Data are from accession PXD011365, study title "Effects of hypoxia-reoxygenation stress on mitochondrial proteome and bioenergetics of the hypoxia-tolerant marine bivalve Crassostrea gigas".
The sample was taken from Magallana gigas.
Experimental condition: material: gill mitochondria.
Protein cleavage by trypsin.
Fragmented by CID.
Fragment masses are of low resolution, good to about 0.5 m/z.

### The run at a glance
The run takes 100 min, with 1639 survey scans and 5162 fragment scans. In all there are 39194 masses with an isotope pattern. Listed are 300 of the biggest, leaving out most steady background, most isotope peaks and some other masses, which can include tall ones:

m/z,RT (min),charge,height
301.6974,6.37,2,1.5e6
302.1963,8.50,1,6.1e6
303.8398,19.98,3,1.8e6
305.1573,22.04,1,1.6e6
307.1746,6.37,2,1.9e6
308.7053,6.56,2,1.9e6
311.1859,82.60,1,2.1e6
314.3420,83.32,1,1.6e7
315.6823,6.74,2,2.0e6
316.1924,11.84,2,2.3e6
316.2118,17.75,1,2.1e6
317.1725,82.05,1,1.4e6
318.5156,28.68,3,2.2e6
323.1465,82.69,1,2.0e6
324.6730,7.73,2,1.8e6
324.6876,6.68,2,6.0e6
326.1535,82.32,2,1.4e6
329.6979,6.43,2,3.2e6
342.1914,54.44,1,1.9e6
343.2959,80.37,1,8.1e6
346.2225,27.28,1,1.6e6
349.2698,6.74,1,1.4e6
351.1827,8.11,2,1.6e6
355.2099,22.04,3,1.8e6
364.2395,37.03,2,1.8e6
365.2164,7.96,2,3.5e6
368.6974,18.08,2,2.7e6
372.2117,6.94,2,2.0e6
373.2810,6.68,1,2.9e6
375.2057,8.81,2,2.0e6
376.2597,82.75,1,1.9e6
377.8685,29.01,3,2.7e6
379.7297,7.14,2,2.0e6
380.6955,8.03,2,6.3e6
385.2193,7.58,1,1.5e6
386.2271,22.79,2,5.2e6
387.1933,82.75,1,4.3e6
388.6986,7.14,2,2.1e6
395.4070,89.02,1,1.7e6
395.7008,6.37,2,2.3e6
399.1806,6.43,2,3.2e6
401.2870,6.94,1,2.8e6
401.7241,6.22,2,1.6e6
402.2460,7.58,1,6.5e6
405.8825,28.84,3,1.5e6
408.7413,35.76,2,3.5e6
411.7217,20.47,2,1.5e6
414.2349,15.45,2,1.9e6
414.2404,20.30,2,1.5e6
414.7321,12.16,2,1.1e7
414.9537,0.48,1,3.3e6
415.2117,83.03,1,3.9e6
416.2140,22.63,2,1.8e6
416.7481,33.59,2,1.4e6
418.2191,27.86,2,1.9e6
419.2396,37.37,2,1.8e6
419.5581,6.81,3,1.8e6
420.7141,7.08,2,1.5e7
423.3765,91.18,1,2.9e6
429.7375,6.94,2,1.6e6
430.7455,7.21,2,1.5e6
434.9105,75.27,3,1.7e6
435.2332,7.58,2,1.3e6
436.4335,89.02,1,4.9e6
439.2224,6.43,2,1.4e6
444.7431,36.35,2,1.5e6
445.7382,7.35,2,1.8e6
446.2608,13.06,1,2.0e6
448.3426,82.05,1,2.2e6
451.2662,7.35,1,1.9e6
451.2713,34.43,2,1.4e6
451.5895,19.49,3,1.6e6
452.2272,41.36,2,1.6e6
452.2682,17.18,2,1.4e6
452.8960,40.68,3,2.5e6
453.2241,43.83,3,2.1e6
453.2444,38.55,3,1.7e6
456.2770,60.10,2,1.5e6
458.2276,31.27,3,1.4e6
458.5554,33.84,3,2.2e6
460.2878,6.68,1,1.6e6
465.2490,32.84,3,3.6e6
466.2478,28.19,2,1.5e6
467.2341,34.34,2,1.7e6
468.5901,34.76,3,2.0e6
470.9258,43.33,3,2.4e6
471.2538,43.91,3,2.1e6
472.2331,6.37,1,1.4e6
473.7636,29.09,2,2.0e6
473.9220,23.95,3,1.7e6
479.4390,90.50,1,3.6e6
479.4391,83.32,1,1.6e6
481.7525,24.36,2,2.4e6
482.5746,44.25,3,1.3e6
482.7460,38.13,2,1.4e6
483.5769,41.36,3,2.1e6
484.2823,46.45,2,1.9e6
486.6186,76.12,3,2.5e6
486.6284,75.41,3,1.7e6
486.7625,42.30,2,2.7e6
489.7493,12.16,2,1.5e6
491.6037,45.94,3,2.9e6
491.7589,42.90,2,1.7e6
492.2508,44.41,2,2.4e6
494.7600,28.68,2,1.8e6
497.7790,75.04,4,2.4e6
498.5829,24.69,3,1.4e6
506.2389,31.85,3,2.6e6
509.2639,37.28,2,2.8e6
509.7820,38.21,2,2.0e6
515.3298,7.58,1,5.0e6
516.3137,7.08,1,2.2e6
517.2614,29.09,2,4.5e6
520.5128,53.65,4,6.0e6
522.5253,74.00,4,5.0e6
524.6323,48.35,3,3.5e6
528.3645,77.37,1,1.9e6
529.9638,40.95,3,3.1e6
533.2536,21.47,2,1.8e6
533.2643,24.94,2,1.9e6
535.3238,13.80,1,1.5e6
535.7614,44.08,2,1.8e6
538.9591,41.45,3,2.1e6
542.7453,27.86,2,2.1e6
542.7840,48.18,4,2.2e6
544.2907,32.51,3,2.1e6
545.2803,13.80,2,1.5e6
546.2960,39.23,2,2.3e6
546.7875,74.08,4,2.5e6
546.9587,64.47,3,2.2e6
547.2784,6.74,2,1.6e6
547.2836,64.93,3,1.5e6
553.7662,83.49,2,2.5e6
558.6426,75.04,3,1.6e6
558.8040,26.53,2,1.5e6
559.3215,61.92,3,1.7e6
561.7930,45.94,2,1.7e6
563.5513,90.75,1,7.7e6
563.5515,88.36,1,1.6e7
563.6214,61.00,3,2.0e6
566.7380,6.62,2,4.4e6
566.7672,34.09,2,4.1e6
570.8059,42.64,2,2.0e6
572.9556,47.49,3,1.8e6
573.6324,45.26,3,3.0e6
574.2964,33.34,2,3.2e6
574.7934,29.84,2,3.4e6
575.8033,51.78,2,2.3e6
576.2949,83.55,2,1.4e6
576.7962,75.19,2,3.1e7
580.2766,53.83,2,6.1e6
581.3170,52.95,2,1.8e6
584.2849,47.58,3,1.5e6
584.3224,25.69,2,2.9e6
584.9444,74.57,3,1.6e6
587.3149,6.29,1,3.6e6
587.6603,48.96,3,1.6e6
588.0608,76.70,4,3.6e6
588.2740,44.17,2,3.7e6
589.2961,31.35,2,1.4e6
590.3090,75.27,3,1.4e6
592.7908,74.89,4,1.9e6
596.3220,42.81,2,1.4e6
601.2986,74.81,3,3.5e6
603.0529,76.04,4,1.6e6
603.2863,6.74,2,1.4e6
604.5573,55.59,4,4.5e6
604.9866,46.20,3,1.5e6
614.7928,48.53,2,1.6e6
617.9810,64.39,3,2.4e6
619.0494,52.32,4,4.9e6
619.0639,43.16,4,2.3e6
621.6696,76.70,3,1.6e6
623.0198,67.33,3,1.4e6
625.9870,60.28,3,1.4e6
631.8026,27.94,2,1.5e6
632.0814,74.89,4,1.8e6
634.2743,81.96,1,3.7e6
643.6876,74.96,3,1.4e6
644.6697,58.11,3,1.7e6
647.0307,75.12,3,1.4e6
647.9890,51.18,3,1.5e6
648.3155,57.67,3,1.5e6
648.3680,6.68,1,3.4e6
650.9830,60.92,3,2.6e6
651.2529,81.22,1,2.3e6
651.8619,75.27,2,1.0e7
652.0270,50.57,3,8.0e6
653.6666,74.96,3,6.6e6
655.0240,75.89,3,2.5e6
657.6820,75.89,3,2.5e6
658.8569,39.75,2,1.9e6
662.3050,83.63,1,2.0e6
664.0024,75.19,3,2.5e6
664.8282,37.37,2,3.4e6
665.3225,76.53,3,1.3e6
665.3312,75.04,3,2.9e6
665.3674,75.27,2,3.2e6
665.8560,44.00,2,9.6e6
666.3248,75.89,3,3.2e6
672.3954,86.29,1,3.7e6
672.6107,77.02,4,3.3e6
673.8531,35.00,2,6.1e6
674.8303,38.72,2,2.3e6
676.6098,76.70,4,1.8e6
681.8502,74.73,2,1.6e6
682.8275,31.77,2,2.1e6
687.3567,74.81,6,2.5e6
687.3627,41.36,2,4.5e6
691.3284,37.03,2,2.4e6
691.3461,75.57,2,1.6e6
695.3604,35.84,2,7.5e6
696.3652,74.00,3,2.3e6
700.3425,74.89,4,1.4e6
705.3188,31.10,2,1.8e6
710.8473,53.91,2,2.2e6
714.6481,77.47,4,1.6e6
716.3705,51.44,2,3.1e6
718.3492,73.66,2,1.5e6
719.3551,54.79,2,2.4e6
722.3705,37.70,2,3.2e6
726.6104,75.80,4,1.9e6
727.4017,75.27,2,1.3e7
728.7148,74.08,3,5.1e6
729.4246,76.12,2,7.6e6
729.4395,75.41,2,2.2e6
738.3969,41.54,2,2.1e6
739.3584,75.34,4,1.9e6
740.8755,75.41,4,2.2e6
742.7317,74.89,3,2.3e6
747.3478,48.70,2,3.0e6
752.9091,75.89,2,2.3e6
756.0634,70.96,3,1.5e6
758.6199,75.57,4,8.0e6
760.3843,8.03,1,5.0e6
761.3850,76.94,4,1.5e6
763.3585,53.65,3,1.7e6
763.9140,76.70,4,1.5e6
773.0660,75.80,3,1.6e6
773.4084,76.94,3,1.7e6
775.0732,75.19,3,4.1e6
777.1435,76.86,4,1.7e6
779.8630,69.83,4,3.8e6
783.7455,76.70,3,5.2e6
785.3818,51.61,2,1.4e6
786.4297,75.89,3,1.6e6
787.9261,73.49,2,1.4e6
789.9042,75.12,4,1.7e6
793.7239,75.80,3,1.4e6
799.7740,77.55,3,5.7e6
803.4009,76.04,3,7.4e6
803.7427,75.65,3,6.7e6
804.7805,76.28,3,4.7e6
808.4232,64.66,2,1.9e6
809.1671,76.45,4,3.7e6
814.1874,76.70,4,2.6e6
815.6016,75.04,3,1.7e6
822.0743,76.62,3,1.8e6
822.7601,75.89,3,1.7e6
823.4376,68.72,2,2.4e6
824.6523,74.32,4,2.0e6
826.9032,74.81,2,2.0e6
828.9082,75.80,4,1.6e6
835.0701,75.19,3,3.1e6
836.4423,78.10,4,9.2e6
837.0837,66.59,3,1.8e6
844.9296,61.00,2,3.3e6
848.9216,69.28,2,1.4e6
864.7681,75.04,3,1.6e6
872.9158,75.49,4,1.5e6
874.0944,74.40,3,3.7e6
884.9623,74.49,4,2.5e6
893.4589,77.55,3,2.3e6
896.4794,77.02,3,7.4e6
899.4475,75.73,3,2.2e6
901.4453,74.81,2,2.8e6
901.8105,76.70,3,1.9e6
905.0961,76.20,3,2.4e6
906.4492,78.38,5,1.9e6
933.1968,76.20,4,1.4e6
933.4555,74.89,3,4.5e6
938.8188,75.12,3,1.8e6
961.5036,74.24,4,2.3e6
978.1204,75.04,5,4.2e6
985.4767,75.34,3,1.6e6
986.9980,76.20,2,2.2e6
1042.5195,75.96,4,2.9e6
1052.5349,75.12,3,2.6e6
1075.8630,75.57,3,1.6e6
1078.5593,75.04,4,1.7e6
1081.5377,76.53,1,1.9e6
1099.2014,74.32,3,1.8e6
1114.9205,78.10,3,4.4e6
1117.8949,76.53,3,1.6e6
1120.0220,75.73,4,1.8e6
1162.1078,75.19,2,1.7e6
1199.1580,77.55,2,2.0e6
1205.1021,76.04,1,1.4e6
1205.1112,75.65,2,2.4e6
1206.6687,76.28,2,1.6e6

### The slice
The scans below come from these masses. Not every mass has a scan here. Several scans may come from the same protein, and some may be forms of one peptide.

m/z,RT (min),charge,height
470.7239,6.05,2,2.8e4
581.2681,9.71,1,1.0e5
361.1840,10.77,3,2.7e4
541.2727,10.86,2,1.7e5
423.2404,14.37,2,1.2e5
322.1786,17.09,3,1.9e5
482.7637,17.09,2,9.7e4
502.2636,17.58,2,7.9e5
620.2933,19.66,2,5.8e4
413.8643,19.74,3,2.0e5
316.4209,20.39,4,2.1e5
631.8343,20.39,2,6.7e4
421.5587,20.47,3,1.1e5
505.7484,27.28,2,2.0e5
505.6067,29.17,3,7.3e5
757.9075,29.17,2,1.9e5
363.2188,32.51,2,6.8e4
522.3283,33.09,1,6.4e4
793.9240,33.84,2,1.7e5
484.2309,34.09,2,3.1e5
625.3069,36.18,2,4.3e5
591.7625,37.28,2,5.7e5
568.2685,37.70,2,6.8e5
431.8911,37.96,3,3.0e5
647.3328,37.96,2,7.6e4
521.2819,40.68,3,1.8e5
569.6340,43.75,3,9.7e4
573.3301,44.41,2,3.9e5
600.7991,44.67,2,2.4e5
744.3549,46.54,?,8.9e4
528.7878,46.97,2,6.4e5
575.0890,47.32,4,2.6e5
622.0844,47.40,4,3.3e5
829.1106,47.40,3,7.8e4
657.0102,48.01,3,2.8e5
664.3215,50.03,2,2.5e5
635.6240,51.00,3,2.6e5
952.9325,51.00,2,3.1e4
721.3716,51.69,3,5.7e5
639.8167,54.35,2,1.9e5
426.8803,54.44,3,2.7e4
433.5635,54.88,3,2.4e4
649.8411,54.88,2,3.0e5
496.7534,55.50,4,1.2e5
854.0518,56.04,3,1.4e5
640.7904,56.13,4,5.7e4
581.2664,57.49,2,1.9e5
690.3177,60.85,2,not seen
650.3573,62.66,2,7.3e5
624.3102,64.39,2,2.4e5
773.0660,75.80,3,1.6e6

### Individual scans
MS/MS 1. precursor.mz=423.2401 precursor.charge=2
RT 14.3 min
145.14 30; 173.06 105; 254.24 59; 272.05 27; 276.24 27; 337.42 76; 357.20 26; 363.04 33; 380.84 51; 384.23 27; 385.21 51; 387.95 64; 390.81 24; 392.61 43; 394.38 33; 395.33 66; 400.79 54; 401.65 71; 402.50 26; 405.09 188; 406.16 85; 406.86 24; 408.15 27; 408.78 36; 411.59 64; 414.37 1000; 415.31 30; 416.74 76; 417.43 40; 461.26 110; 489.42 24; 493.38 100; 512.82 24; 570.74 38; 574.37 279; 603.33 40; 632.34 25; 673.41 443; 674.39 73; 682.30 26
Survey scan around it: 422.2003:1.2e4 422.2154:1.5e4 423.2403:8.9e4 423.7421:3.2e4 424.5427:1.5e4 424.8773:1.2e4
Assigned peaks:
* 276.24 = y(2)
* 461.26 = y(4)
* 574.37 = y(5)
* 673.41 = y(6)
* 173.06 = b(2)
* 385.21 = b(4)
* 254.24 = b(3)-H2O
* 682.30 = b(7)-NH3
* 145.14 = a(2)
* 414.37 = precursor-H2O++
* 674.39 = y(6) M+1
Putative IDs: {"ATVLNAEK": "98%"}
Protein: Uncharacterized protein (A0A8W8NR62, Magallana gigas)

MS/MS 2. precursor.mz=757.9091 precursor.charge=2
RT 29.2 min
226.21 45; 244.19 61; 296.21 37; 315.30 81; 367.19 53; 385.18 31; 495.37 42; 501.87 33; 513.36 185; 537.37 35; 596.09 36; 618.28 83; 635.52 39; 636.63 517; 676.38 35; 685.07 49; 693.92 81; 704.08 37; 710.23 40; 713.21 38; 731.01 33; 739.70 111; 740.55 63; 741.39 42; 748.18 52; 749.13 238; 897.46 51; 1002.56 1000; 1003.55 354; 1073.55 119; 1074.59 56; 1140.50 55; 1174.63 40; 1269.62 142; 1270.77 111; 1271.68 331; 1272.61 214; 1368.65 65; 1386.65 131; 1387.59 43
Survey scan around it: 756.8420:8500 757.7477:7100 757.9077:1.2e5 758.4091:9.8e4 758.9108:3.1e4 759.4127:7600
Assigned peaks:
* 618.28 = y(6)
* 1002.56 = y(10)
* 501.87 = y(10)++
* 1073.55 = y(11)
* 537.37 = y(11)++
* 1174.63 = y(12)
* 1271.68 = y(13)
* 636.63 = y(13)++
* 1386.65 = y(14)
* 693.92 = y(14)++
* 244.19 = b(2)
* 897.46 = b(9)
* 1140.50 = b(12)
* 1269.62 = b(13)
* 226.21 = b(2)-H2O
* 495.37 = b(5)-H2O
* 513.36 = b(5) or y(5)-H2O
* 749.13 = precursor-H2O++
* 1003.55 = y(10) M+1
* 1074.59 = y(11) M+1
* 1270.77 = b(13) M+1
* 1272.61 = y(13) M+1
* 1387.59 = y(14) M+1
Putative IDs: {"KDPTAPSTVSGVEVK": "99%"}
Protein: Uncharacterized protein (A0A8W8NR62, Magallana gigas)

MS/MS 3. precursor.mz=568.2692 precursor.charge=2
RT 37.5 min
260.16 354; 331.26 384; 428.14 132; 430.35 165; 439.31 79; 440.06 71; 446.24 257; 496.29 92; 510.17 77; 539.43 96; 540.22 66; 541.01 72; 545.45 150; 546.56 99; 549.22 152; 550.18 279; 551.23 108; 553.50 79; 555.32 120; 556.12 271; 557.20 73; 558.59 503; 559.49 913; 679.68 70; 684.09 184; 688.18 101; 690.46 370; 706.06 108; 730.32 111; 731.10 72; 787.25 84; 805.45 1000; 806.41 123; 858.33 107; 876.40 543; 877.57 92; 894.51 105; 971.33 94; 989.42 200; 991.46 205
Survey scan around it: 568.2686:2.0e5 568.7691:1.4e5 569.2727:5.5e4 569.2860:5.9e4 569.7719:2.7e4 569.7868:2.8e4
Assigned peaks:
* 430.35 = y(4)
* 690.46 = y(6)
* 805.45 = y(7)
* 991.46 = y(9)
* 496.29 = y(9)++
* 446.24 = b(5)
* 706.06 = b(7)
* 989.42 = b(10)
* 428.14 = b(5)-H2O
* 688.18 = b(7)-H2O
* 787.25 = b(8)-H2O
* 858.33 = b(9)-H2O
* 971.33 = b(10)-H2O
* 549.22 = a(6)
* 260.16 = b(3) or y(2)
* 331.26 = y(3) or b(4)
* 876.40 = y(8) or b(9)
* 806.41 = y(7) M+1
Putative IDs: {"SGDADMEVALK": "99%"}
Protein: Aminopeptidase N (A0A8W8MFB7, Magallana gigas)

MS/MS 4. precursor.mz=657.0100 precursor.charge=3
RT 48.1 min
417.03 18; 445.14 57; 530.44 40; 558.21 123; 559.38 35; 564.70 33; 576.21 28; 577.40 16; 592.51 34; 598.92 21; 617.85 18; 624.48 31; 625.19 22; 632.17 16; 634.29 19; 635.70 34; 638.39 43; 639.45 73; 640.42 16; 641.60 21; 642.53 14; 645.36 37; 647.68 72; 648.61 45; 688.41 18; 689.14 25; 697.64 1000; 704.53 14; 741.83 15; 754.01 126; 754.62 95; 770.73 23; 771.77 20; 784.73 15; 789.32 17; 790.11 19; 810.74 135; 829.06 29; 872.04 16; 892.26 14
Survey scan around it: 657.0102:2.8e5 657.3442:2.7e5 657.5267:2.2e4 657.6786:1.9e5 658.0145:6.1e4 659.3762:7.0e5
Assigned peaks:
* 697.64 = y(13)++
* 754.01 = y(14)++
* 810.74 = y(15)++
* 576.21 = b(5)
* 445.14 = b(4)-H2O
* 558.21 = b(5)-H2O or y(5)-NH3
Putative IDs: {"EGYIIPTQLHGANTEVAR": "90%"}
Protein: P-type domain-containing protein (A0A8W8IXY4, Magallana gigas)

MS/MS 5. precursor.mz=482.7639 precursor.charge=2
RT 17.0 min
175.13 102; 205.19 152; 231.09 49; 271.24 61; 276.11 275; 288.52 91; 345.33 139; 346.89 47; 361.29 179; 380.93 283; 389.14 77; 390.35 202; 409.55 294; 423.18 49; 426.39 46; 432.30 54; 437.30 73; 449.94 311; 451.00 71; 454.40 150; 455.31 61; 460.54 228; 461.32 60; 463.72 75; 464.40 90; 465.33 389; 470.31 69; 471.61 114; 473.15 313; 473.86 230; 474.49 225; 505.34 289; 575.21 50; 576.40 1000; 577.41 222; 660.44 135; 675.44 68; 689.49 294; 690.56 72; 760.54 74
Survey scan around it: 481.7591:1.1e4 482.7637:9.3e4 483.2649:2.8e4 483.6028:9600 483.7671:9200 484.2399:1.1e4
Assigned peaks:
* 175.13 = y(1)
* 390.35 = y(3)
* 505.34 = y(4)
* 576.40 = y(5)
* 689.49 = y(6)
* 345.33 = y(6)++
* 760.54 = y(7)
* 380.93 = y(7)++
* 409.55 = y(8)++
* 205.19 = b(2)
* 276.11 = b(3)
* 361.29 = a(4)
* 432.30 = a(5)
* 473.86 = precursor-H2O++
* 577.41 = y(5) M+1
* 690.56 = y(6) M+1
Putative IDs: {"FGAIADSKR": "99%"}
Protein: Aminopeptidase N (A0A8W8MFB7, Magallana gigas)

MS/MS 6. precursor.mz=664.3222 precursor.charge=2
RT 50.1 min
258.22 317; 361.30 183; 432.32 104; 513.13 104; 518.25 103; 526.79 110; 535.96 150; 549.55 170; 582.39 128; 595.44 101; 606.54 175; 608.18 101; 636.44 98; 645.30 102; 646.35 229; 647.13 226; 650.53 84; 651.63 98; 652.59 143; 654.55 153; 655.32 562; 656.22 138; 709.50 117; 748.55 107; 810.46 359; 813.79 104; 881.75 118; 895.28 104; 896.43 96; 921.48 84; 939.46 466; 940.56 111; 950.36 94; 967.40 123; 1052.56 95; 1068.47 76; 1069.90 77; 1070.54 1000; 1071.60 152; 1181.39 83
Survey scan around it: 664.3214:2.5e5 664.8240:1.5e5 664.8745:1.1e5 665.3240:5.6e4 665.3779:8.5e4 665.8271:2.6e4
Assigned peaks:
* 361.30 = y(3)
* 432.32 = y(4)
* 595.44 = y(5)
* 709.50 = y(6)
* 810.46 = y(7)
* 939.46 = y(8)
* 1070.54 = y(9)
* 535.96 = y(9)++
* 258.22 = b(2)
* 518.25 = b(4)
* 967.40 = b(8)
* 1068.47 = b(9)
* 921.48 = y(8)-H2O
* 1052.56 = y(9)-H2O
* 950.36 = b(8)-NH3
* 655.32 = precursor-H2O++
* 940.56 = y(8) M+1
* 1071.60 = y(9) M+1
Putative IDs: {"AWMETNYATIK": "99%"}
Protein: Aminopeptidase N (A0A8W8MFB7, Magallana gigas)

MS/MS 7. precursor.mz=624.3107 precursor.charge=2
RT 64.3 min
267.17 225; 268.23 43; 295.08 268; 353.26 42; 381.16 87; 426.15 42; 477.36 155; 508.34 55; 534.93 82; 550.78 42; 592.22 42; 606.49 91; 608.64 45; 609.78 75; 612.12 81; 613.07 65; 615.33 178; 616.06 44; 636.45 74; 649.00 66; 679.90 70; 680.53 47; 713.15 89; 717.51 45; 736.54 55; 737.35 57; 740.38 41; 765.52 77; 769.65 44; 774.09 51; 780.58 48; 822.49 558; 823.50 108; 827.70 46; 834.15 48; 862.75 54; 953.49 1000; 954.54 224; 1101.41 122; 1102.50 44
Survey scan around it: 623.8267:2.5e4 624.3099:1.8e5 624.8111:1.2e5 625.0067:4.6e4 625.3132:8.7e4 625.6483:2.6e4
Assigned peaks:
* 508.34 = y(4)
* 636.45 = y(5)
* 765.52 = y(6)
* 822.49 = y(7)
* 953.49 = y(8)
* 477.36 = y(8)++
* 550.78 = y(9)++
* 295.08 = b(2)
* 426.15 = b(3)
* 612.12 = b(5)
* 740.38 = b(6)
* 1101.41 = b(9)
* 267.17 = a(2)
* 615.33 = precursor-H2O++
* 823.50 = y(7) M+1
* 954.54 = y(8) M+1
* 1102.50 = b(9) M+1
Putative IDs: {"FFMGEQTFLK": "99%"}
Protein: Aminopeptidase N (A0A8W8MFB7, Magallana gigas)

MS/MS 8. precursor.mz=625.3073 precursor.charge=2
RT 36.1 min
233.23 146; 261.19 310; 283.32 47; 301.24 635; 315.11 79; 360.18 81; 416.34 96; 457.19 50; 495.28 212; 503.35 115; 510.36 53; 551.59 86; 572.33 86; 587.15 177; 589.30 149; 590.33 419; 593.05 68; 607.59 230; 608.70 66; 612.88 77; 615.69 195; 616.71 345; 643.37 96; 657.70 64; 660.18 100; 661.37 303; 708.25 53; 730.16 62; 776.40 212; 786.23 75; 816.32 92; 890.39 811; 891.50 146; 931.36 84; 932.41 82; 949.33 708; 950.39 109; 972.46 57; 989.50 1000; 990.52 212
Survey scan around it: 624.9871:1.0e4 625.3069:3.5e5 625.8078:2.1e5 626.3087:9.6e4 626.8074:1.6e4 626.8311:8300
Assigned peaks:
* 301.24 = y(3)
* 416.34 = y(4)
* 503.35 = y(5)
* 590.33 = y(6)
* 661.37 = y(7)
* 776.40 = y(8)
* 890.39 = y(9)
* 989.50 = y(10)
* 495.28 = y(10)++
* 261.19 = b(2)
* 360.18 = b(3)
* 589.30 = b(5)
* 949.33 = b(9)
* 283.32 = y(3)-H2O
* 972.46 = y(10)-NH3
* 457.19 = b(4)-NH3
* 233.23 = a(2)
* 572.33 = b(5)-NH3 or y(6)-H2O
* 643.37 = b(6)-NH3 or y(7)-H2O
* 616.71 = precursor-H2O++
* 891.50 = y(9) M+1
* 950.39 = b(9) M+1
* 990.52 = y(10) M+1
Putative IDs: {"FLVNDASSDPGK": "99%"}
Protein: Aminopeptidase N (A0A8W8MFB7, Magallana gigas)

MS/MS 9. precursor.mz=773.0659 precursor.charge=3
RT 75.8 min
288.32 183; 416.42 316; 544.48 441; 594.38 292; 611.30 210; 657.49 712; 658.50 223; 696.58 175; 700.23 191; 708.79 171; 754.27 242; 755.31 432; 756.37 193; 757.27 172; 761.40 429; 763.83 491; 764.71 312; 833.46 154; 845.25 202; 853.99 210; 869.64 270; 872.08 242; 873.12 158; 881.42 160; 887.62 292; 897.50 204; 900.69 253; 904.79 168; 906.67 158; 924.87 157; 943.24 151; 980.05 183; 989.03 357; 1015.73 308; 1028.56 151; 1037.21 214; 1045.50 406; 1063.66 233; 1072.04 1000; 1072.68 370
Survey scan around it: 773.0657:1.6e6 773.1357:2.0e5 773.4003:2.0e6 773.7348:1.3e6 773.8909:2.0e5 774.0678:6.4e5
Assigned peaks:
* 288.32 = y(2)
* 416.42 = y(3)
* 544.48 = y(4)
* 657.49 = y(5)
* 900.69 = y(7)
* 853.99 = y(14)++
* 989.03 = y(17)++
* 1045.50 = y(18)++
* 887.62 = b(16)++
* 1015.73 = b(18)++
* 1072.04 = b(19)++
* 845.25 = y(14)-H2O++
* 594.38 = b(11)++ or b(6)-NH3
* 696.58 = y(11)++ or a(7)
* 658.50 = y(5) M+1
Putative IDs: {"NLLNGVLDSFNTEQDLQQLR": "90%"}
Protein: Aminopeptidase N (A0A8W8MFB7, Magallana gigas)

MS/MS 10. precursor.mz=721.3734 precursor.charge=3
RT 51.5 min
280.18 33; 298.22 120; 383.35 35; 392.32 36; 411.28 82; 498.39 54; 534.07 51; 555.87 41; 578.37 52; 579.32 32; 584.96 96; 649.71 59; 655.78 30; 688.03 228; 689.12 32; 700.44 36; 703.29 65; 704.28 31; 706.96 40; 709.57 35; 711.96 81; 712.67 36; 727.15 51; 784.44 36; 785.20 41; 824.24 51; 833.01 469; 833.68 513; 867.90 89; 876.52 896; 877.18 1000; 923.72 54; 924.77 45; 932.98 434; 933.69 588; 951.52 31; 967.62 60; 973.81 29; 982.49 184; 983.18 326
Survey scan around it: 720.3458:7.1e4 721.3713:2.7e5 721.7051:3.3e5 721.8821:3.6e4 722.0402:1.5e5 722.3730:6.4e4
Assigned peaks:
* 392.32 = y(4)
* 578.37 = y(6)
* 534.07 = y(10)++
* 727.15 = y(14)++
* 833.01 = y(16)++
* 876.52 = y(17)++
* 584.96 = y(17)+++
* 932.98 = y(18)++
* 982.49 = y(19)++
* 688.03 = y(20)+++
* 298.22 = b(3)
* 411.28 = b(4)
* 498.39 = b(5)
* 280.18 = b(3)-H2O
* 383.35 = a(4)
* 867.90 = y(17)-NH3++ or y(17)-H2O++
Putative IDs: {"TPVISPDGTVEVNFKGETGSK": "99%"}
Protein: Uncharacterized protein (A0A8W8NR62, Magallana gigas)

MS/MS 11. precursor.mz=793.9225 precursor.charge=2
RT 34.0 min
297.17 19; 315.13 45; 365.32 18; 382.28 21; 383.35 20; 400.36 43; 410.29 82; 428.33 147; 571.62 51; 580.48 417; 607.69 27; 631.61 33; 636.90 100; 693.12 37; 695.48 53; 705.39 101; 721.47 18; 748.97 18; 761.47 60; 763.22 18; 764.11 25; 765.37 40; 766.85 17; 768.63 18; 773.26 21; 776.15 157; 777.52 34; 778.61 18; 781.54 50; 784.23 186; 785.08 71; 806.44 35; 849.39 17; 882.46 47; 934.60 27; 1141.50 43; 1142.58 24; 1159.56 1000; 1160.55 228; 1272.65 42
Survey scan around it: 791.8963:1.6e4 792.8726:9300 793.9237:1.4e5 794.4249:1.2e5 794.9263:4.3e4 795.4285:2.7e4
Assigned peaks:
* 705.39 = y(7)
* 806.44 = y(8)
* 934.60 = y(9)
* 1159.56 = y(11)
* 580.48 = y(11)++
* 1272.65 = y(12)
* 636.90 = y(12)++
* 765.37 = y(15)++
* 315.13 = b(4)
* 428.33 = b(5)
* 781.54 = b(8)
* 882.46 = b(9)
* 1141.50 = y(11)-H2O
* 297.17 = b(4)-H2O
* 410.29 = b(5)-H2O
* 400.36 = a(5)
* 1160.55 = y(11) M+1
Putative IDs: {"GGSIIPQQTPSTTTAK": "90%"}
Protein: P-type domain-containing protein (A0A8W8IXY4, Magallana gigas)

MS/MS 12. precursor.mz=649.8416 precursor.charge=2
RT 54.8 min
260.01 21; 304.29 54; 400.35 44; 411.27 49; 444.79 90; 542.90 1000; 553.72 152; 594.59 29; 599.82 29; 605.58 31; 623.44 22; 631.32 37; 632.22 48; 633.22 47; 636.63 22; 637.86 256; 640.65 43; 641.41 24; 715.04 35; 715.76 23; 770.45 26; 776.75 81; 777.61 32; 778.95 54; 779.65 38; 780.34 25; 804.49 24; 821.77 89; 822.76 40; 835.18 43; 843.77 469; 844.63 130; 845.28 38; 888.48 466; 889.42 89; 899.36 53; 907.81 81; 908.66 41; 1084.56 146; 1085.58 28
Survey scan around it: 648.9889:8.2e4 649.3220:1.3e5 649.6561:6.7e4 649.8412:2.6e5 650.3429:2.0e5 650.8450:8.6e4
Assigned peaks:
* 400.35 = y(3)
* 888.48 = y(7)
* 444.79 = y(7)++
* 1084.56 = y(9)
* 542.90 = y(9)++
* 411.27 = b(4)
* 899.36 = b(8)
* 889.42 = y(7) M+1
* 1085.58 = y(9) M+1
Putative IDs: {"TLPVPEFDPQR": "90%"}
Protein: Aminopeptidase N (A0A8W8MFB7, Magallana gigas)

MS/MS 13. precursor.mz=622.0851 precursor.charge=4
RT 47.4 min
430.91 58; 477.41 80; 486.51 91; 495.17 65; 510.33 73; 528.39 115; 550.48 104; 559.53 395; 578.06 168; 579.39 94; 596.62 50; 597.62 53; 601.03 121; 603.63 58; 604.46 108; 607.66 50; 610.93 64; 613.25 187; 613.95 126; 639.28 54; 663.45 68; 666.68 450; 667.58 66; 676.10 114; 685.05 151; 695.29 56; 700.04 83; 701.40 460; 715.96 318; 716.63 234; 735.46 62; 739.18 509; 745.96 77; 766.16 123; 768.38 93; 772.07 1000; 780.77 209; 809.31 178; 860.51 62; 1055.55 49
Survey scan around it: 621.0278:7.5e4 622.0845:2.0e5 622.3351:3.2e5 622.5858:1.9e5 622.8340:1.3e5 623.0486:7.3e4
Assigned peaks:
* 477.41 = y(4)
* 860.51 = y(8)
* 430.91 = y(8)++
* 559.53 = y(10)++
* 666.68 = y(12)++
* 715.96 = y(13)++
* 596.62 = y(16)+++
* 701.40 = y(19)+++
* 739.18 = y(20)+++
* 772.07 = y(21)+++
* 1055.55 = b(10)
* 528.39 = b(10)++
* 578.06 = b(11)++
* 685.05 = b(13)++
* 809.31 = b(8)-H2O
* 676.10 = b(13)-H2O++
* 780.77 = y(14)++ or b(22)+++
Putative IDs: {"ATVLNAEKVEVTLEQPNGDKTTK": "99%"}
Protein: Uncharacterized protein (A0A8W8NR62, Magallana gigas)

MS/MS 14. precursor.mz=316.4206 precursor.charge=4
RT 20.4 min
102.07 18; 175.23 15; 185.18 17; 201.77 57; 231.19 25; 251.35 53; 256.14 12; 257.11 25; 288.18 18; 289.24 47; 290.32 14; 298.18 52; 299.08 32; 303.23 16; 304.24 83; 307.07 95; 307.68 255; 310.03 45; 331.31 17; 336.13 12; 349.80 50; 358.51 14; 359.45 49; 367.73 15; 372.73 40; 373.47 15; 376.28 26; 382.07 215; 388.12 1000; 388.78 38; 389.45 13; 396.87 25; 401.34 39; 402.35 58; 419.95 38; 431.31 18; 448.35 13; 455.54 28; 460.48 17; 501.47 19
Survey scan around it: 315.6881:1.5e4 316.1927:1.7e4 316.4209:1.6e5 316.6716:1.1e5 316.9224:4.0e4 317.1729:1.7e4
Assigned peaks:
* 289.24 = y(2)
* 402.35 = y(3)
* 376.28 = y(6)++
* 419.95 = y(7)++
* 455.54 = y(8)++
* 388.12 = y(10)+++
* 382.07 = b(7)++
* 304.24 = b(6)-H2O++ or y(8)+++
Putative IDs: {"TDHASIHVINR": "99%"}
Protein: a variant or close relative of Aminopeptidase N (A0A8W8MFB7, Magallana gigas)

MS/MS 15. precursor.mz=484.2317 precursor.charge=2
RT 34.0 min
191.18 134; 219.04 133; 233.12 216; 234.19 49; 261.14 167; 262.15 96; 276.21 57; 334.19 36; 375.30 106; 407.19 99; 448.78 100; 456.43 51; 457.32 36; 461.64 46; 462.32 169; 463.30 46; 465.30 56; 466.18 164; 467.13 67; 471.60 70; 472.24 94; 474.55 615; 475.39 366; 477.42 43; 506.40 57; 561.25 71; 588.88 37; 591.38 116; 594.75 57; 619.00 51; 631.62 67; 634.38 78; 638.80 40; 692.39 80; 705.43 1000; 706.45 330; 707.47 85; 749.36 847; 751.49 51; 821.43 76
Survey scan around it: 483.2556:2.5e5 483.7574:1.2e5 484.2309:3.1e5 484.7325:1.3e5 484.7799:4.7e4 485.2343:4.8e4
Assigned peaks:
* 276.21 = y(2)
* 407.19 = y(3)
* 506.40 = y(4)
* 634.38 = y(5)
* 749.36 = y(6)
* 375.30 = y(6)++
* 448.78 = y(7)++
* 219.04 = b(2)
* 334.19 = b(3)
* 462.32 = b(4)
* 561.25 = b(5)
* 692.39 = b(6)
* 821.43 = b(7)
* 191.18 = a(2)
* 463.30 = b(4) M+1
Putative IDs: {"AFDQVMEK": "99%"}
Protein: Aminopeptidase N (A0A8W8MFB7, Magallana gigas)

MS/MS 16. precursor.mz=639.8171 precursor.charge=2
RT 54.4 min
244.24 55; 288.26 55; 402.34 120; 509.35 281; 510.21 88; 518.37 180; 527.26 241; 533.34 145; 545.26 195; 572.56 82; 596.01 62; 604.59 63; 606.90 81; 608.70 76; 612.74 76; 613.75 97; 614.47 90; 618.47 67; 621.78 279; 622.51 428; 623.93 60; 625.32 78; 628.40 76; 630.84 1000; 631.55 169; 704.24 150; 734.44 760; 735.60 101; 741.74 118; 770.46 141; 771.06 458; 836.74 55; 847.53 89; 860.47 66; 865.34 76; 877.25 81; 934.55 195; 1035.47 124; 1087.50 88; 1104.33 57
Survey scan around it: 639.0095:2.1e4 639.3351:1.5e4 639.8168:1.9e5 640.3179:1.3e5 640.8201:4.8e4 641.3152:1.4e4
Assigned peaks:
* 288.26 = y(2)
* 402.34 = y(3)
* 533.34 = y(4)
* 734.44 = y(6)
* 847.53 = y(7)
* 934.55 = y(8)
* 1035.47 = y(9)
* 518.37 = y(9)++
* 244.24 = b(2)
* 545.26 = b(5)
* 509.35 = y(9)-H2O++
* 527.26 = b(5)-H2O
* 860.47 = b(8)-NH3
* 1087.50 = b(10)-NH3
* 630.84 = precursor-H2O++
* 735.60 = y(6) M+1
Putative IDs: {"GWTSLSNMNIR": "99%"}
Protein: Aminopeptidase N (A0A8W8MFB7, Magallana gigas)

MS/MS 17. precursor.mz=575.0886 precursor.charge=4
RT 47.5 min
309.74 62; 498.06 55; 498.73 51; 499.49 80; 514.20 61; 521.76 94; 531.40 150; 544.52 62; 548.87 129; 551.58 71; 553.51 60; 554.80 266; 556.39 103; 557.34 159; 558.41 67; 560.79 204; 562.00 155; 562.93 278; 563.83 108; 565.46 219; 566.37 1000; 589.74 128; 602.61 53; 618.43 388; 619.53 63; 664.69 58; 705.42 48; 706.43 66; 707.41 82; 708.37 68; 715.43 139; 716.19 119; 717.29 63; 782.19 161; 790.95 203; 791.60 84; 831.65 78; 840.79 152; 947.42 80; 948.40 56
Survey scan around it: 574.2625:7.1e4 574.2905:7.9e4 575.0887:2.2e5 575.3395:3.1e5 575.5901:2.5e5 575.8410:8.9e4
Assigned peaks:
* 531.40 = y(5)
* 618.43 = y(6)
* 309.74 = y(6)++
* 790.95 = b(15)++
* 840.79 = b(16)++
* 560.79 = b(16)+++
* 782.19 = b(15)-H2O++
* 831.65 = b(16)-H2O++
* 619.53 = y(6) M+1
Putative IDs: {"IIITITKKDPTAPSTVSGVEVK": "90%"}
Protein: Uncharacterized protein (A0A8W8NR62, Magallana gigas)

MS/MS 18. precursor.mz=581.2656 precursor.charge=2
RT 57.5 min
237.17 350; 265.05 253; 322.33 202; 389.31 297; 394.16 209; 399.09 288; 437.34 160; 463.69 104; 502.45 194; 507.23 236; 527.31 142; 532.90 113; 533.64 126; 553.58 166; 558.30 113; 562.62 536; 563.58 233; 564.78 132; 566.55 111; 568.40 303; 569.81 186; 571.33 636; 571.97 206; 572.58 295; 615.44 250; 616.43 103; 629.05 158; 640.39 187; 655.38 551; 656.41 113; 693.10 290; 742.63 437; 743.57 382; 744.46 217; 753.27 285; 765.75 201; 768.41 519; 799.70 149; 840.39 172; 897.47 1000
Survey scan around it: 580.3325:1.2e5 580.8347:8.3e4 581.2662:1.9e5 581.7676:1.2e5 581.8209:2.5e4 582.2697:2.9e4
Assigned peaks:
* 322.33 = y(2)
* 437.34 = y(3)
* 568.40 = y(4)
* 655.38 = y(5)
* 768.41 = y(6)
* 897.47 = y(7)
* 265.05 = b(2)
* 394.16 = b(3)
* 507.23 = b(4)
* 840.39 = b(7)
* 237.17 = a(2)
* 572.58 = precursor-H2O++
* 656.41 = y(5) M+1
Putative IDs: {"TYELSMDFR": "99%"}
Protein: Aminopeptidase N (A0A8W8MFB7, Magallana gigas)

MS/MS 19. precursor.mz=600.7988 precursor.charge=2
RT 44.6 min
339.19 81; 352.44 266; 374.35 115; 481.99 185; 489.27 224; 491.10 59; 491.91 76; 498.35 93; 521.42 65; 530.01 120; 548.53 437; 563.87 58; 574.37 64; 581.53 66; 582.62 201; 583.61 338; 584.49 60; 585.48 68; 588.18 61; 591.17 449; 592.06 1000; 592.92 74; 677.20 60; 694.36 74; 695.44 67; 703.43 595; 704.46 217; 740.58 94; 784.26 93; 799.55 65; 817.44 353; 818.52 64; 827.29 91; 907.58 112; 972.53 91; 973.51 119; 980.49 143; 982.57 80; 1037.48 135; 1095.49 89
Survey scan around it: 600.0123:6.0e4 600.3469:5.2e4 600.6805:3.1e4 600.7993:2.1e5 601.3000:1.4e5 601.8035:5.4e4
Assigned peaks:
* 374.35 = y(3)
* 489.27 = y(4)
* 703.43 = y(6)
* 352.44 = y(6)++
* 817.44 = y(7)
* 980.49 = y(8)
* 498.35 = b(4)
* 827.29 = b(7)
* 481.99 = y(8)-H2O++
* 694.36 = b(6)-H2O
* 1037.48 = y(9) or b(9)-NH3
* 592.06 = precursor-H2O++
* 704.46 = y(6) M+1
* 818.52 = y(7) M+1
Putative IDs: {"YGYNTLDNLK": "99%"}
Protein: P-type domain-containing protein (A0A8W8IXY4, Magallana gigas)

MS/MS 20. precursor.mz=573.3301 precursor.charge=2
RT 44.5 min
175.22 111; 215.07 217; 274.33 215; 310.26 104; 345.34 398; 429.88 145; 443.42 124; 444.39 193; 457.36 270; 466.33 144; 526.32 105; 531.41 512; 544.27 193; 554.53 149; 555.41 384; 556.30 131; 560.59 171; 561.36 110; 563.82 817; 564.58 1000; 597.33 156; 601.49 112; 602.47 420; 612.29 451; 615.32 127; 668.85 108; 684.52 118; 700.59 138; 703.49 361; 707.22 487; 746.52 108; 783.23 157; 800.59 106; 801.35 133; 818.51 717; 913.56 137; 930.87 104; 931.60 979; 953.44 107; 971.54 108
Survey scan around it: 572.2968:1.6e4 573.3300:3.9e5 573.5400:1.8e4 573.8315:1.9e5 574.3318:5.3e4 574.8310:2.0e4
Assigned peaks:
* 175.22 = y(1)
* 274.33 = y(2)
* 345.34 = y(3)
* 444.39 = y(4)
* 531.41 = y(5)
* 602.47 = y(6)
* 703.49 = y(7)
* 818.51 = y(8)
* 931.60 = y(9)
* 466.33 = y(9)++
* 215.07 = b(2)
* 443.42 = b(4)
* 544.27 = b(5)
* 615.32 = b(6)
* 971.54 = b(10)
* 913.56 = y(9)-H2O
* 310.26 = b(3)-H2O
* 526.32 = b(5)-H2O
* 597.33 = b(6)-H2O
* 684.52 = b(7)-H2O
* 564.58 = precursor-H2O++
Putative IDs: {"ITIDTASVAVR": "99%"}
Protein: a variant or close relative of Aminopeptidase N (A0A8W8MFB7, Magallana gigas)

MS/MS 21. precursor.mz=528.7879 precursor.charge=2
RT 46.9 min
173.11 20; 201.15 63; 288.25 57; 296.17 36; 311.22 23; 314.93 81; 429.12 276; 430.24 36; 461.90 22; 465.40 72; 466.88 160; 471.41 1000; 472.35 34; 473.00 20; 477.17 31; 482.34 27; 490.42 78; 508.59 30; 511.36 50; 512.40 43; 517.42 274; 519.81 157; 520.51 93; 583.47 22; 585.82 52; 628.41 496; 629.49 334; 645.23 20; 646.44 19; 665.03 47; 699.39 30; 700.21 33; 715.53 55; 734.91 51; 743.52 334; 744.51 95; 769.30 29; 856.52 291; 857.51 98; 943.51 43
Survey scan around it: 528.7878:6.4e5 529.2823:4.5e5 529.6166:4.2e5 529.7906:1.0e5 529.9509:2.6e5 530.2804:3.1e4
Assigned peaks:
* 288.25 = y(2)
* 628.41 = y(5)
* 314.93 = y(5)++
* 743.52 = y(6)
* 856.52 = y(7)
* 943.51 = y(8)
* 201.15 = b(2)
* 769.30 = b(7)
* 296.17 = b(3)-H2O
* 173.11 = a(2)
* 429.12 = y(7)++ or b(4)
* 519.81 = precursor-H2O++
* 744.51 = y(6) M+1
* 857.51 = y(7) M+1
Putative IDs: {"LSLDPNEIR": "99%"}
Protein: Aminopeptidase N (A0A8W8MFB7, Magallana gigas)

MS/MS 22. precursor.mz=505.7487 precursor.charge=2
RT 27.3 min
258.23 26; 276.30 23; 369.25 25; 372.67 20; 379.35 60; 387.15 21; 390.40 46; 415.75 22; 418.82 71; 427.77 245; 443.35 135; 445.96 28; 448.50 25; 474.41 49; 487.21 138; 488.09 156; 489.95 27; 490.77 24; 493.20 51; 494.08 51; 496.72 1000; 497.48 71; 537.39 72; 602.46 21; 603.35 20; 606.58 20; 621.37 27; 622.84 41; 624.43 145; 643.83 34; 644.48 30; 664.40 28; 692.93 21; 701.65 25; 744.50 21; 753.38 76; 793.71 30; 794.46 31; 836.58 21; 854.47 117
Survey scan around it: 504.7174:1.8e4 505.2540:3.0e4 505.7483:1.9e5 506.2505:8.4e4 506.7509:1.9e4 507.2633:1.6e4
Assigned peaks:
* 276.30 = y(2)
* 390.40 = y(3)
* 537.39 = y(4)
* 624.43 = y(5)
* 753.38 = y(6)
* 854.47 = y(7)
* 427.77 = y(7)++
* 474.41 = b(5)
* 621.37 = b(6)
* 369.25 = b(4)-H2O
* 496.72 = precursor-H2O++
Putative IDs: {"GVTESFNTR": "99%"}
Protein: Aminopeptidase N (A0A8W8MFB7, Magallana gigas)

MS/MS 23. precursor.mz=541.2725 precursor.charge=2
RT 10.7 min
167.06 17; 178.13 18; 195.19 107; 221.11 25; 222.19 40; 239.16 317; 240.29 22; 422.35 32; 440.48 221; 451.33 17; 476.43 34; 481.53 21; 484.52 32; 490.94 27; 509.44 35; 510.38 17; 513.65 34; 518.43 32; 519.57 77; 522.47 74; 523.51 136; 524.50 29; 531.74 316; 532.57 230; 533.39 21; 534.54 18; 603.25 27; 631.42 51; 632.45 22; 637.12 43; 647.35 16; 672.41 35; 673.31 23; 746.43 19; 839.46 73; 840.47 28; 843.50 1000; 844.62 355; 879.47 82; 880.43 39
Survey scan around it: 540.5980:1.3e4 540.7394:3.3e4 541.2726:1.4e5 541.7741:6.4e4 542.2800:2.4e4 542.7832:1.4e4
Assigned peaks:
* 518.43 = y(5)
* 631.42 = y(6)
* 843.50 = y(8)
* 422.35 = y(8)++
* 490.94 = y(9)++
* 239.16 = b(2)
* 451.33 = b(4)
* 221.11 = b(2)-H2O
* 603.25 = b(6)-H2O
* 879.47 = a(9)
* 632.45 = y(6) M+1
* 844.62 = y(8) M+1
Putative IDs: {"THPDLGTGQR": "99%"}
Protein: Aminopeptidase N (A0A8W8MFB7, Magallana gigas)

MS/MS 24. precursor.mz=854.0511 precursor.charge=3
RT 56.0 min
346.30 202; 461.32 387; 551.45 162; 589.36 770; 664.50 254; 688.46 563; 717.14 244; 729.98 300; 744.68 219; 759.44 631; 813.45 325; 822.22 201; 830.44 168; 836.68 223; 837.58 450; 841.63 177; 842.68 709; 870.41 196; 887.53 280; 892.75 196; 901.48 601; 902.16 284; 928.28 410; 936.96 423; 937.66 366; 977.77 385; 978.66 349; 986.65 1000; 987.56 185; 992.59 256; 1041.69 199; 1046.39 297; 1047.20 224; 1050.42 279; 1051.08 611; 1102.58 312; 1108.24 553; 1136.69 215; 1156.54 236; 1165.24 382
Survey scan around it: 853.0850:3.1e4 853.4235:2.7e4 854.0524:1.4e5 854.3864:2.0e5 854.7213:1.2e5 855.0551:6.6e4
Assigned peaks:
* 346.30 = y(4)
* 461.32 = y(5)
* 589.36 = y(6)
* 688.46 = y(7)
* 759.44 = y(8)
* 887.53 = y(9)
* 1102.58 = y(11)
* 664.50 = b(12)++
* 729.98 = b(13)++
* 837.58 = b(15)++
* 901.48 = b(16)++
* 936.96 = b(17)++
* 986.65 = b(18)++
* 1050.42 = b(19)++
* 1108.24 = b(20)++
* 1136.69 = b(21)++
* 1165.24 = b(22)++
* 870.41 = y(9)-NH3
* 1041.69 = b(19)-H2O++
Putative IDs: {"YGNAAHNDLWNAMSQQAVQDGGGR": "90%"}
Protein: Aminopeptidase N (A0A8W8MFB7, Magallana gigas)

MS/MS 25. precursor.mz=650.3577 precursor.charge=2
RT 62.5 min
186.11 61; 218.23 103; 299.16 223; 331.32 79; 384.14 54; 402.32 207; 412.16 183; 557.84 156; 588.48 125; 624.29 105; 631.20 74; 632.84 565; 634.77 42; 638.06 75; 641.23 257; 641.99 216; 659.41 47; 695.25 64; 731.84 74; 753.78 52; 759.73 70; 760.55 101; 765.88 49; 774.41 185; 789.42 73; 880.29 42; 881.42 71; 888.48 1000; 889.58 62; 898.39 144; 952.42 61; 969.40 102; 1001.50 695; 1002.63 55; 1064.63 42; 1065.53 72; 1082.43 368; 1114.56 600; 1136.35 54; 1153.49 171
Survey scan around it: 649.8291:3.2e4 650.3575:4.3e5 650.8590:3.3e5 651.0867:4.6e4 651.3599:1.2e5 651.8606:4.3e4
Assigned peaks:
* 218.23 = y(2)
* 331.32 = y(3)
* 402.32 = y(4)
* 588.48 = y(5)
* 659.41 = y(6)
* 774.41 = y(7)
* 888.48 = y(8)
* 1001.50 = y(9)
* 1114.56 = y(10)
* 557.84 = y(10)++
* 186.11 = b(2)
* 299.16 = b(3)
* 412.16 = b(4)
* 898.39 = b(8)
* 969.40 = b(9)
* 1082.43 = b(10)
* 1153.49 = b(11)
* 624.29 = b(6)-NH3
* 695.25 = b(7)-NH3
* 880.29 = b(8)-H2O
* 881.42 = b(8)-NH3
* 952.42 = b(9)-NH3
* 1064.63 = b(10)-H2O
* 1065.53 = b(10)-NH3
* 889.58 = y(8) M+1
* 1002.63 = y(9) M+1
Putative IDs: {"GQLINDAWALAK": "99%"}
Protein: Aminopeptidase N (A0A8W8MFB7, Magallana gigas)

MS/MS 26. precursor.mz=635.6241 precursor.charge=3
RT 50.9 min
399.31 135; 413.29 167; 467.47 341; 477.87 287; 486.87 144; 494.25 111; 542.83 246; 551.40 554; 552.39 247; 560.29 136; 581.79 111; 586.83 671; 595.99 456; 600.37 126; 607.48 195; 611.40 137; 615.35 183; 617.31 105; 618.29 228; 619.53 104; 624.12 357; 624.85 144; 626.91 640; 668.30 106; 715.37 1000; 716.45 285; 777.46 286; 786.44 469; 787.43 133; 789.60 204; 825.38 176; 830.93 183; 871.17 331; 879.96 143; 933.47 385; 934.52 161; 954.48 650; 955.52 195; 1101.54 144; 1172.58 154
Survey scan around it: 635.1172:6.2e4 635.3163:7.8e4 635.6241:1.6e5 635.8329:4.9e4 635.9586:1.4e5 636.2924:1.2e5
Assigned peaks:
* 715.37 = y(5)
* 786.44 = y(6)
* 933.47 = y(7)
* 467.47 = y(7)++
* 624.85 = y(9)++
* 486.87 = b(8)++
* 560.29 = b(9)++
* 595.99 = b(10)++
* 825.38 = b(7)-H2O
* 413.29 = b(7)-H2O++
* 477.87 = b(8)-H2O++
* 1101.54 = b(9)-H2O
* 551.40 = b(9)-H2O++
* 1172.58 = b(10)-H2O
* 668.30 = b(11)-H2O++
* 789.60 = b(13)-H2O++
* 871.17 = b(14)-H2O++
* 586.83 = b(10)-H2O++ or y(14)-H2O+++
* 716.45 = y(5) M+1
* 787.43 = y(6) M+1
* 934.52 = y(7) M+1
Putative IDs: {"EGGQREWEFAYNQYK": "99%"}
Protein: Aminopeptidase N (A0A8W8MFB7, Magallana gigas)

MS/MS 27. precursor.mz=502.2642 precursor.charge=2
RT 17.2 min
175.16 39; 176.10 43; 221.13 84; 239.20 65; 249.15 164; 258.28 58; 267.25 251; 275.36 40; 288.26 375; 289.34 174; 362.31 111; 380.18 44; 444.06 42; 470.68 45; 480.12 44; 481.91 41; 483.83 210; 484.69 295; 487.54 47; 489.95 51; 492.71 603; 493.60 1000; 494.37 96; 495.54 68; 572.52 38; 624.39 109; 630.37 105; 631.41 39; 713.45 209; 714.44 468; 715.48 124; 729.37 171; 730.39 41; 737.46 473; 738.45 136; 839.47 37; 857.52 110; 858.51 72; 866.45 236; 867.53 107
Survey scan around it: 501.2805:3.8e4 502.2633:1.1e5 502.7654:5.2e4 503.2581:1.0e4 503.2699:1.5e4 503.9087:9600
Assigned peaks:
* 275.36 = y(2)
* 624.39 = y(5)
* 737.46 = y(6)
* 866.45 = y(7)
* 267.25 = b(2)
* 380.18 = b(3)
* 630.37 = b(5)
* 729.37 = b(6)
* 857.52 = b(7)
* 258.28 = y(2)-NH3
* 249.15 = b(2)-H2O
* 362.31 = b(3)-H2O
* 839.47 = b(7)-H2O
* 239.20 = a(2)
* 493.60 = precursor-H2O++
* 631.41 = b(5) M+1
* 730.39 = b(6) M+1
* 738.45 = y(6) M+1
* 858.51 = b(7) M+1
* 867.53 = y(7) M+1
Putative IDs: {"HELSYVQK": "99%"}
Protein: Aminopeptidase N (A0A8W8MFB7, Magallana gigas)

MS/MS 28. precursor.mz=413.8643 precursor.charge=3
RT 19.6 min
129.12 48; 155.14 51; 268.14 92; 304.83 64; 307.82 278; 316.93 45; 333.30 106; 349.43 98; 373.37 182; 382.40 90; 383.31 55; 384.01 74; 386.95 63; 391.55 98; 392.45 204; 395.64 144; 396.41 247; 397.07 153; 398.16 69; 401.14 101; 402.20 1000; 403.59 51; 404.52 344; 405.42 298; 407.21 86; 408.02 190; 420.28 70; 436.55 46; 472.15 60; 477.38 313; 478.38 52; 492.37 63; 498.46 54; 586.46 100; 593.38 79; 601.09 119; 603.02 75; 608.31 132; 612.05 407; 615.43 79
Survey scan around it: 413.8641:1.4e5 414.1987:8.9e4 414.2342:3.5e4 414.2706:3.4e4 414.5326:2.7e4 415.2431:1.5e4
Assigned peaks:
* 333.30 = y(3)
* 477.38 = y(5)
* 608.31 = y(6)
* 304.83 = y(6)++
* 492.37 = y(9)++
* 129.12 = b(2)++
* 316.93 = b(5)++
* 382.40 = b(6)++
* 307.82 = b(5)-H2O++
* 373.37 = b(6)-H2O++
* 392.45 = a(3)
* 408.02 = precursor-H2O+++
* 478.38 = y(5) M+1
Putative IDs: {"QKYPDMGSGTR": "95%"}
Protein: Aminopeptidase N (A0A8W8MFB7, Magallana gigas)

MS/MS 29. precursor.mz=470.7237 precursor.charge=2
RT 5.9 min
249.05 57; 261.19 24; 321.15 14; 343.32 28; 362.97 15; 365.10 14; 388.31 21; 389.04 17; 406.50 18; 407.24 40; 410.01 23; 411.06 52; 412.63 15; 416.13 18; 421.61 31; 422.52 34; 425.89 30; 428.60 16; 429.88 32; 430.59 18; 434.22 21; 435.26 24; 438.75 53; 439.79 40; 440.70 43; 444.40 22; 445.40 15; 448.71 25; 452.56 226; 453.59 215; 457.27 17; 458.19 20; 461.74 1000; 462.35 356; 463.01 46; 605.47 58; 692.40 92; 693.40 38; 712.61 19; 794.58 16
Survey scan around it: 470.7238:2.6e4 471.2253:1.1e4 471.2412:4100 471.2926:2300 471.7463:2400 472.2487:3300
Assigned peaks:
* 605.47 = y(6)
* 692.40 = y(7)
* 249.05 = b(2)
* 444.40 = y(4)-NH3
* 461.74 = precursor-H2O++
* 693.40 = y(7) M+1
Putative IDs: {"M[+15.9949]TSGSSVQK": "80%"}
Protein: Aminopeptidase N (A0A8W8MFB7, Magallana gigas), if the peptide is right

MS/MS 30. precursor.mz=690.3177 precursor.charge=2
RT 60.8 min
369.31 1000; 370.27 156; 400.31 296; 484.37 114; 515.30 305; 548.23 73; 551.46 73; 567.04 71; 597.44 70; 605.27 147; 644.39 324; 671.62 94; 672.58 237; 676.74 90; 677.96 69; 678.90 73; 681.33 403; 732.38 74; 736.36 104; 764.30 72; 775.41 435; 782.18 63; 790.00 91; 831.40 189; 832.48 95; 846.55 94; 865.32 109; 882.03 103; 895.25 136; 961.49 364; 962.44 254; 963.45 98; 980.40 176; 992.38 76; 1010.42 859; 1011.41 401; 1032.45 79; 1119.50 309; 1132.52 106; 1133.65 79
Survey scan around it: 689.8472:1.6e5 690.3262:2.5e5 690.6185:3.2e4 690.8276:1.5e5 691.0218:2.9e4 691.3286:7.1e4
Assigned peaks:
* 400.31 = y(3)
* 515.30 = y(4)
* 644.39 = y(5)
* 775.41 = y(6)
* 961.49 = y(7)
* 1032.45 = y(8)
* 1119.50 = y(9)
* 605.27 = b(5)
* 736.36 = b(6)
* 865.32 = b(7)
* 980.40 = b(8)
* 551.46 = y(9)-H2O++
* 681.33 = precursor-H2O++
Putative IDs: {"LFSAWMEDPQR": "90%"}
Protein: Aminopeptidase N (A0A8W8MFB7, Magallana gigas)

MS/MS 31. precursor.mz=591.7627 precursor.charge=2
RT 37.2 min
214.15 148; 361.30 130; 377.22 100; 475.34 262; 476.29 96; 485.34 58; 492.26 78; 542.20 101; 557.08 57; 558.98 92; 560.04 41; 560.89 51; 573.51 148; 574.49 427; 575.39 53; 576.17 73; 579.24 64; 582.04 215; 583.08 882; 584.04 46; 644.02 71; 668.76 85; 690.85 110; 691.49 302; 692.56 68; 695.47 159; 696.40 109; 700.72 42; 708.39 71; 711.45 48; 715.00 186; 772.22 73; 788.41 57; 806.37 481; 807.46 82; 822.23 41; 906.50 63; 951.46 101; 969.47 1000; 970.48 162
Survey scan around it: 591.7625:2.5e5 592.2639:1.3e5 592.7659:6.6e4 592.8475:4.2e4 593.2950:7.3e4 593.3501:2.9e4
Assigned peaks:
* 361.30 = y(2)
* 475.34 = y(3)
* 691.49 = y(5)
* 806.37 = y(6)
* 969.47 = y(7)
* 485.34 = y(7)++
* 542.20 = y(8)++
* 214.15 = b(2)
* 377.22 = b(3)
* 492.26 = b(4)
* 708.39 = b(6)
* 822.23 = b(7)
* 788.41 = y(6)-H2O
* 951.46 = y(7)-H2O
* 576.17 = b(5)-NH3
* 583.08 = precursor-H2O++
* 476.29 = y(3) M+1
* 692.56 = y(5) M+1
* 807.46 = y(6) M+1
* 970.48 = y(7) M+1
Putative IDs: {"VNYDTDNWR": "99%"}
Protein: Aminopeptidase N (A0A8W8MFB7, Magallana gigas)

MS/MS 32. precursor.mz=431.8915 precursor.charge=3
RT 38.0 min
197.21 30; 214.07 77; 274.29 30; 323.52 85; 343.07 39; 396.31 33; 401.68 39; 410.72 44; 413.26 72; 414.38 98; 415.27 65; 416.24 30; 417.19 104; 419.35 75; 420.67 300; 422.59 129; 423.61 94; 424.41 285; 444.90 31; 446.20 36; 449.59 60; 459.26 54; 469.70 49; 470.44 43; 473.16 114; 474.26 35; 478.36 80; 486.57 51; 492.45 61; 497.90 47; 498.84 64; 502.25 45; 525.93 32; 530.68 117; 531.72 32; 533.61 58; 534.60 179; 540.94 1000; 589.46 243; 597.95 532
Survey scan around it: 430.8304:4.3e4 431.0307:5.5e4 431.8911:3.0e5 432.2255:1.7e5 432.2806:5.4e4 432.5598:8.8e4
Assigned peaks:
* 446.20 = y(3)
* 459.26 = y(7)++
* 540.94 = y(8)++
* 597.95 = y(9)++
* 214.07 = b(2)
Putative IDs: {"VNYDKNNWLK": "98%"}
Protein: Aminopeptidase N (A0A8W8MFB7, Magallana gigas)

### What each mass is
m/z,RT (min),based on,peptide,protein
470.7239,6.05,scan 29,M[+15.9949]TSGSSVQK (uncertain),"Aminopeptidase N (A0A8W8MFB7), if the peptide is right"
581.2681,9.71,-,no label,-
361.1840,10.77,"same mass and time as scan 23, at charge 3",THPDLGTGQR,Aminopeptidase N (A0A8W8MFB7)
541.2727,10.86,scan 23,THPDLGTGQR,Aminopeptidase N (A0A8W8MFB7)
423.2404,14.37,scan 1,ATVLNAEK,Uncharacterized protein (A0A8W8NR62)
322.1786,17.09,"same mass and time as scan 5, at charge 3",FGAIADSKR,Aminopeptidase N (A0A8W8MFB7)
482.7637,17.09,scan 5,FGAIADSKR,Aminopeptidase N (A0A8W8MFB7)
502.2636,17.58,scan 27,HELSYVQK,Aminopeptidase N (A0A8W8MFB7)
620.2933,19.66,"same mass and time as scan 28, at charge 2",QKYPDMGSGTR,Aminopeptidase N (A0A8W8MFB7)
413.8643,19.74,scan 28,QKYPDMGSGTR,Aminopeptidase N (A0A8W8MFB7)
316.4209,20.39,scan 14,TDHASIHVINR,a variant or close relative of Aminopeptidase N (A0A8W8MFB7)
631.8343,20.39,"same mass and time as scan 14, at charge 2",TDHASIHVINR,a variant or close relative of Aminopeptidase N (A0A8W8MFB7)
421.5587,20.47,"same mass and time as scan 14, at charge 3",TDHASIHVINR,a variant or close relative of Aminopeptidase N (A0A8W8MFB7)
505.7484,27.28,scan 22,GVTESFNTR,Aminopeptidase N (A0A8W8MFB7)
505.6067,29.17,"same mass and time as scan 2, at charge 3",KDPTAPSTVSGVEVK,Uncharacterized protein (A0A8W8NR62)
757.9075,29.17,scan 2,KDPTAPSTVSGVEVK,Uncharacterized protein (A0A8W8NR62)
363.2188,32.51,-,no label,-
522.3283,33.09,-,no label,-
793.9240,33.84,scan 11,GGSIIPQQTPSTTTAK,P-type domain-containing protein (A0A8W8IXY4)
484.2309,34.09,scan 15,AFDQVMEK,Aminopeptidase N (A0A8W8MFB7)
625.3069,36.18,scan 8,FLVNDASSDPGK,Aminopeptidase N (A0A8W8MFB7)
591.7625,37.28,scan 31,VNYDTDNWR,Aminopeptidase N (A0A8W8MFB7)
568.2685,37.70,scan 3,SGDADMEVALK,Aminopeptidase N (A0A8W8MFB7)
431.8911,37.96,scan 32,VNYDKNNWLK,Aminopeptidase N (A0A8W8MFB7)
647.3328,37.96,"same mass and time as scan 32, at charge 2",VNYDKNNWLK,Aminopeptidase N (A0A8W8MFB7)
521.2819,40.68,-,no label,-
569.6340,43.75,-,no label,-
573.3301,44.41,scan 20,ITIDTASVAVR,a variant or close relative of Aminopeptidase N (A0A8W8MFB7)
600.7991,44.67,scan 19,YGYNTLDNLK,P-type domain-containing protein (A0A8W8IXY4)
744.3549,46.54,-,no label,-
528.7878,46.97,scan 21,LSLDPNEIR,Aminopeptidase N (A0A8W8MFB7)
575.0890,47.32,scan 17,IIITITKKDPTAPSTVSGVEVK,Uncharacterized protein (A0A8W8NR62)
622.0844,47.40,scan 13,ATVLNAEKVEVTLEQPNGDKTTK,Uncharacterized protein (A0A8W8NR62)
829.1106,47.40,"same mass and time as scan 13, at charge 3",ATVLNAEKVEVTLEQPNGDKTTK,Uncharacterized protein (A0A8W8NR62)
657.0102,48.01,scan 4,EGYIIPTQLHGANTEVAR,P-type domain-containing protein (A0A8W8IXY4)
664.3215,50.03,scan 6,AWMETNYATIK,Aminopeptidase N (A0A8W8MFB7)
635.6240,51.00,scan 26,EGGQREWEFAYNQYK,Aminopeptidase N (A0A8W8MFB7)
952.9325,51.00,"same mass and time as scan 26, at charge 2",EGGQREWEFAYNQYK,Aminopeptidase N (A0A8W8MFB7)
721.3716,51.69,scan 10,TPVISPDGTVEVNFKGETGSK,Uncharacterized protein (A0A8W8NR62)
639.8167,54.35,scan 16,GWTSLSNMNIR,Aminopeptidase N (A0A8W8MFB7)
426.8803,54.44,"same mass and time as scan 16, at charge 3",GWTSLSNMNIR,Aminopeptidase N (A0A8W8MFB7)
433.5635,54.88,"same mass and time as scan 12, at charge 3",TLPVPEFDPQR,Aminopeptidase N (A0A8W8MFB7)
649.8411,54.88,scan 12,TLPVPEFDPQR,Aminopeptidase N (A0A8W8MFB7)
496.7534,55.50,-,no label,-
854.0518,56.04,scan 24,YGNAAHNDLWNAMSQQAVQDGGGR,Aminopeptidase N (A0A8W8MFB7)
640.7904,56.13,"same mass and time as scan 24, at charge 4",YGNAAHNDLWNAMSQQAVQDGGGR,Aminopeptidase N (A0A8W8MFB7)
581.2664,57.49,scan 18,TYELSMDFR,Aminopeptidase N (A0A8W8MFB7)
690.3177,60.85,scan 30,LFSAWMEDPQR,Aminopeptidase N (A0A8W8MFB7)
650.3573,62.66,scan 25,GQLINDAWALAK,Aminopeptidase N (A0A8W8MFB7)
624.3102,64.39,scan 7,FFMGEQTFLK,Aminopeptidase N (A0A8W8MFB7)
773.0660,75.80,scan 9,NLLNGVLDSFNTEQDLQQLR,Aminopeptidase N (A0A8W8MFB7)

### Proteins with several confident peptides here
- Scans 1, 2, 10, 13 and 17: 5 peptides of Uncharacterized protein (A0A8W8NR62, Magallana gigas). These scans cover residues 395-460 of its 810 residues.
- Scans 3, 5, 6, 7, 8, 9, 12, 14, 15, 16, 18, 20, 21, 22, 23, 24, 25, 26, 27, 28, 30, 31 and 32: 23 peptides of Aminopeptidase N (A0A8W8MFB7, Magallana gigas) or of its close relatives. Scan 29 may belong here too.
- Scans 4, 11 and 19: 3 peptides of P-type domain-containing protein (A0A8W8IXY4, Magallana gigas). These scans cover residues 813-828, 2149-2158 and 2601-2618 of its 2734 residues.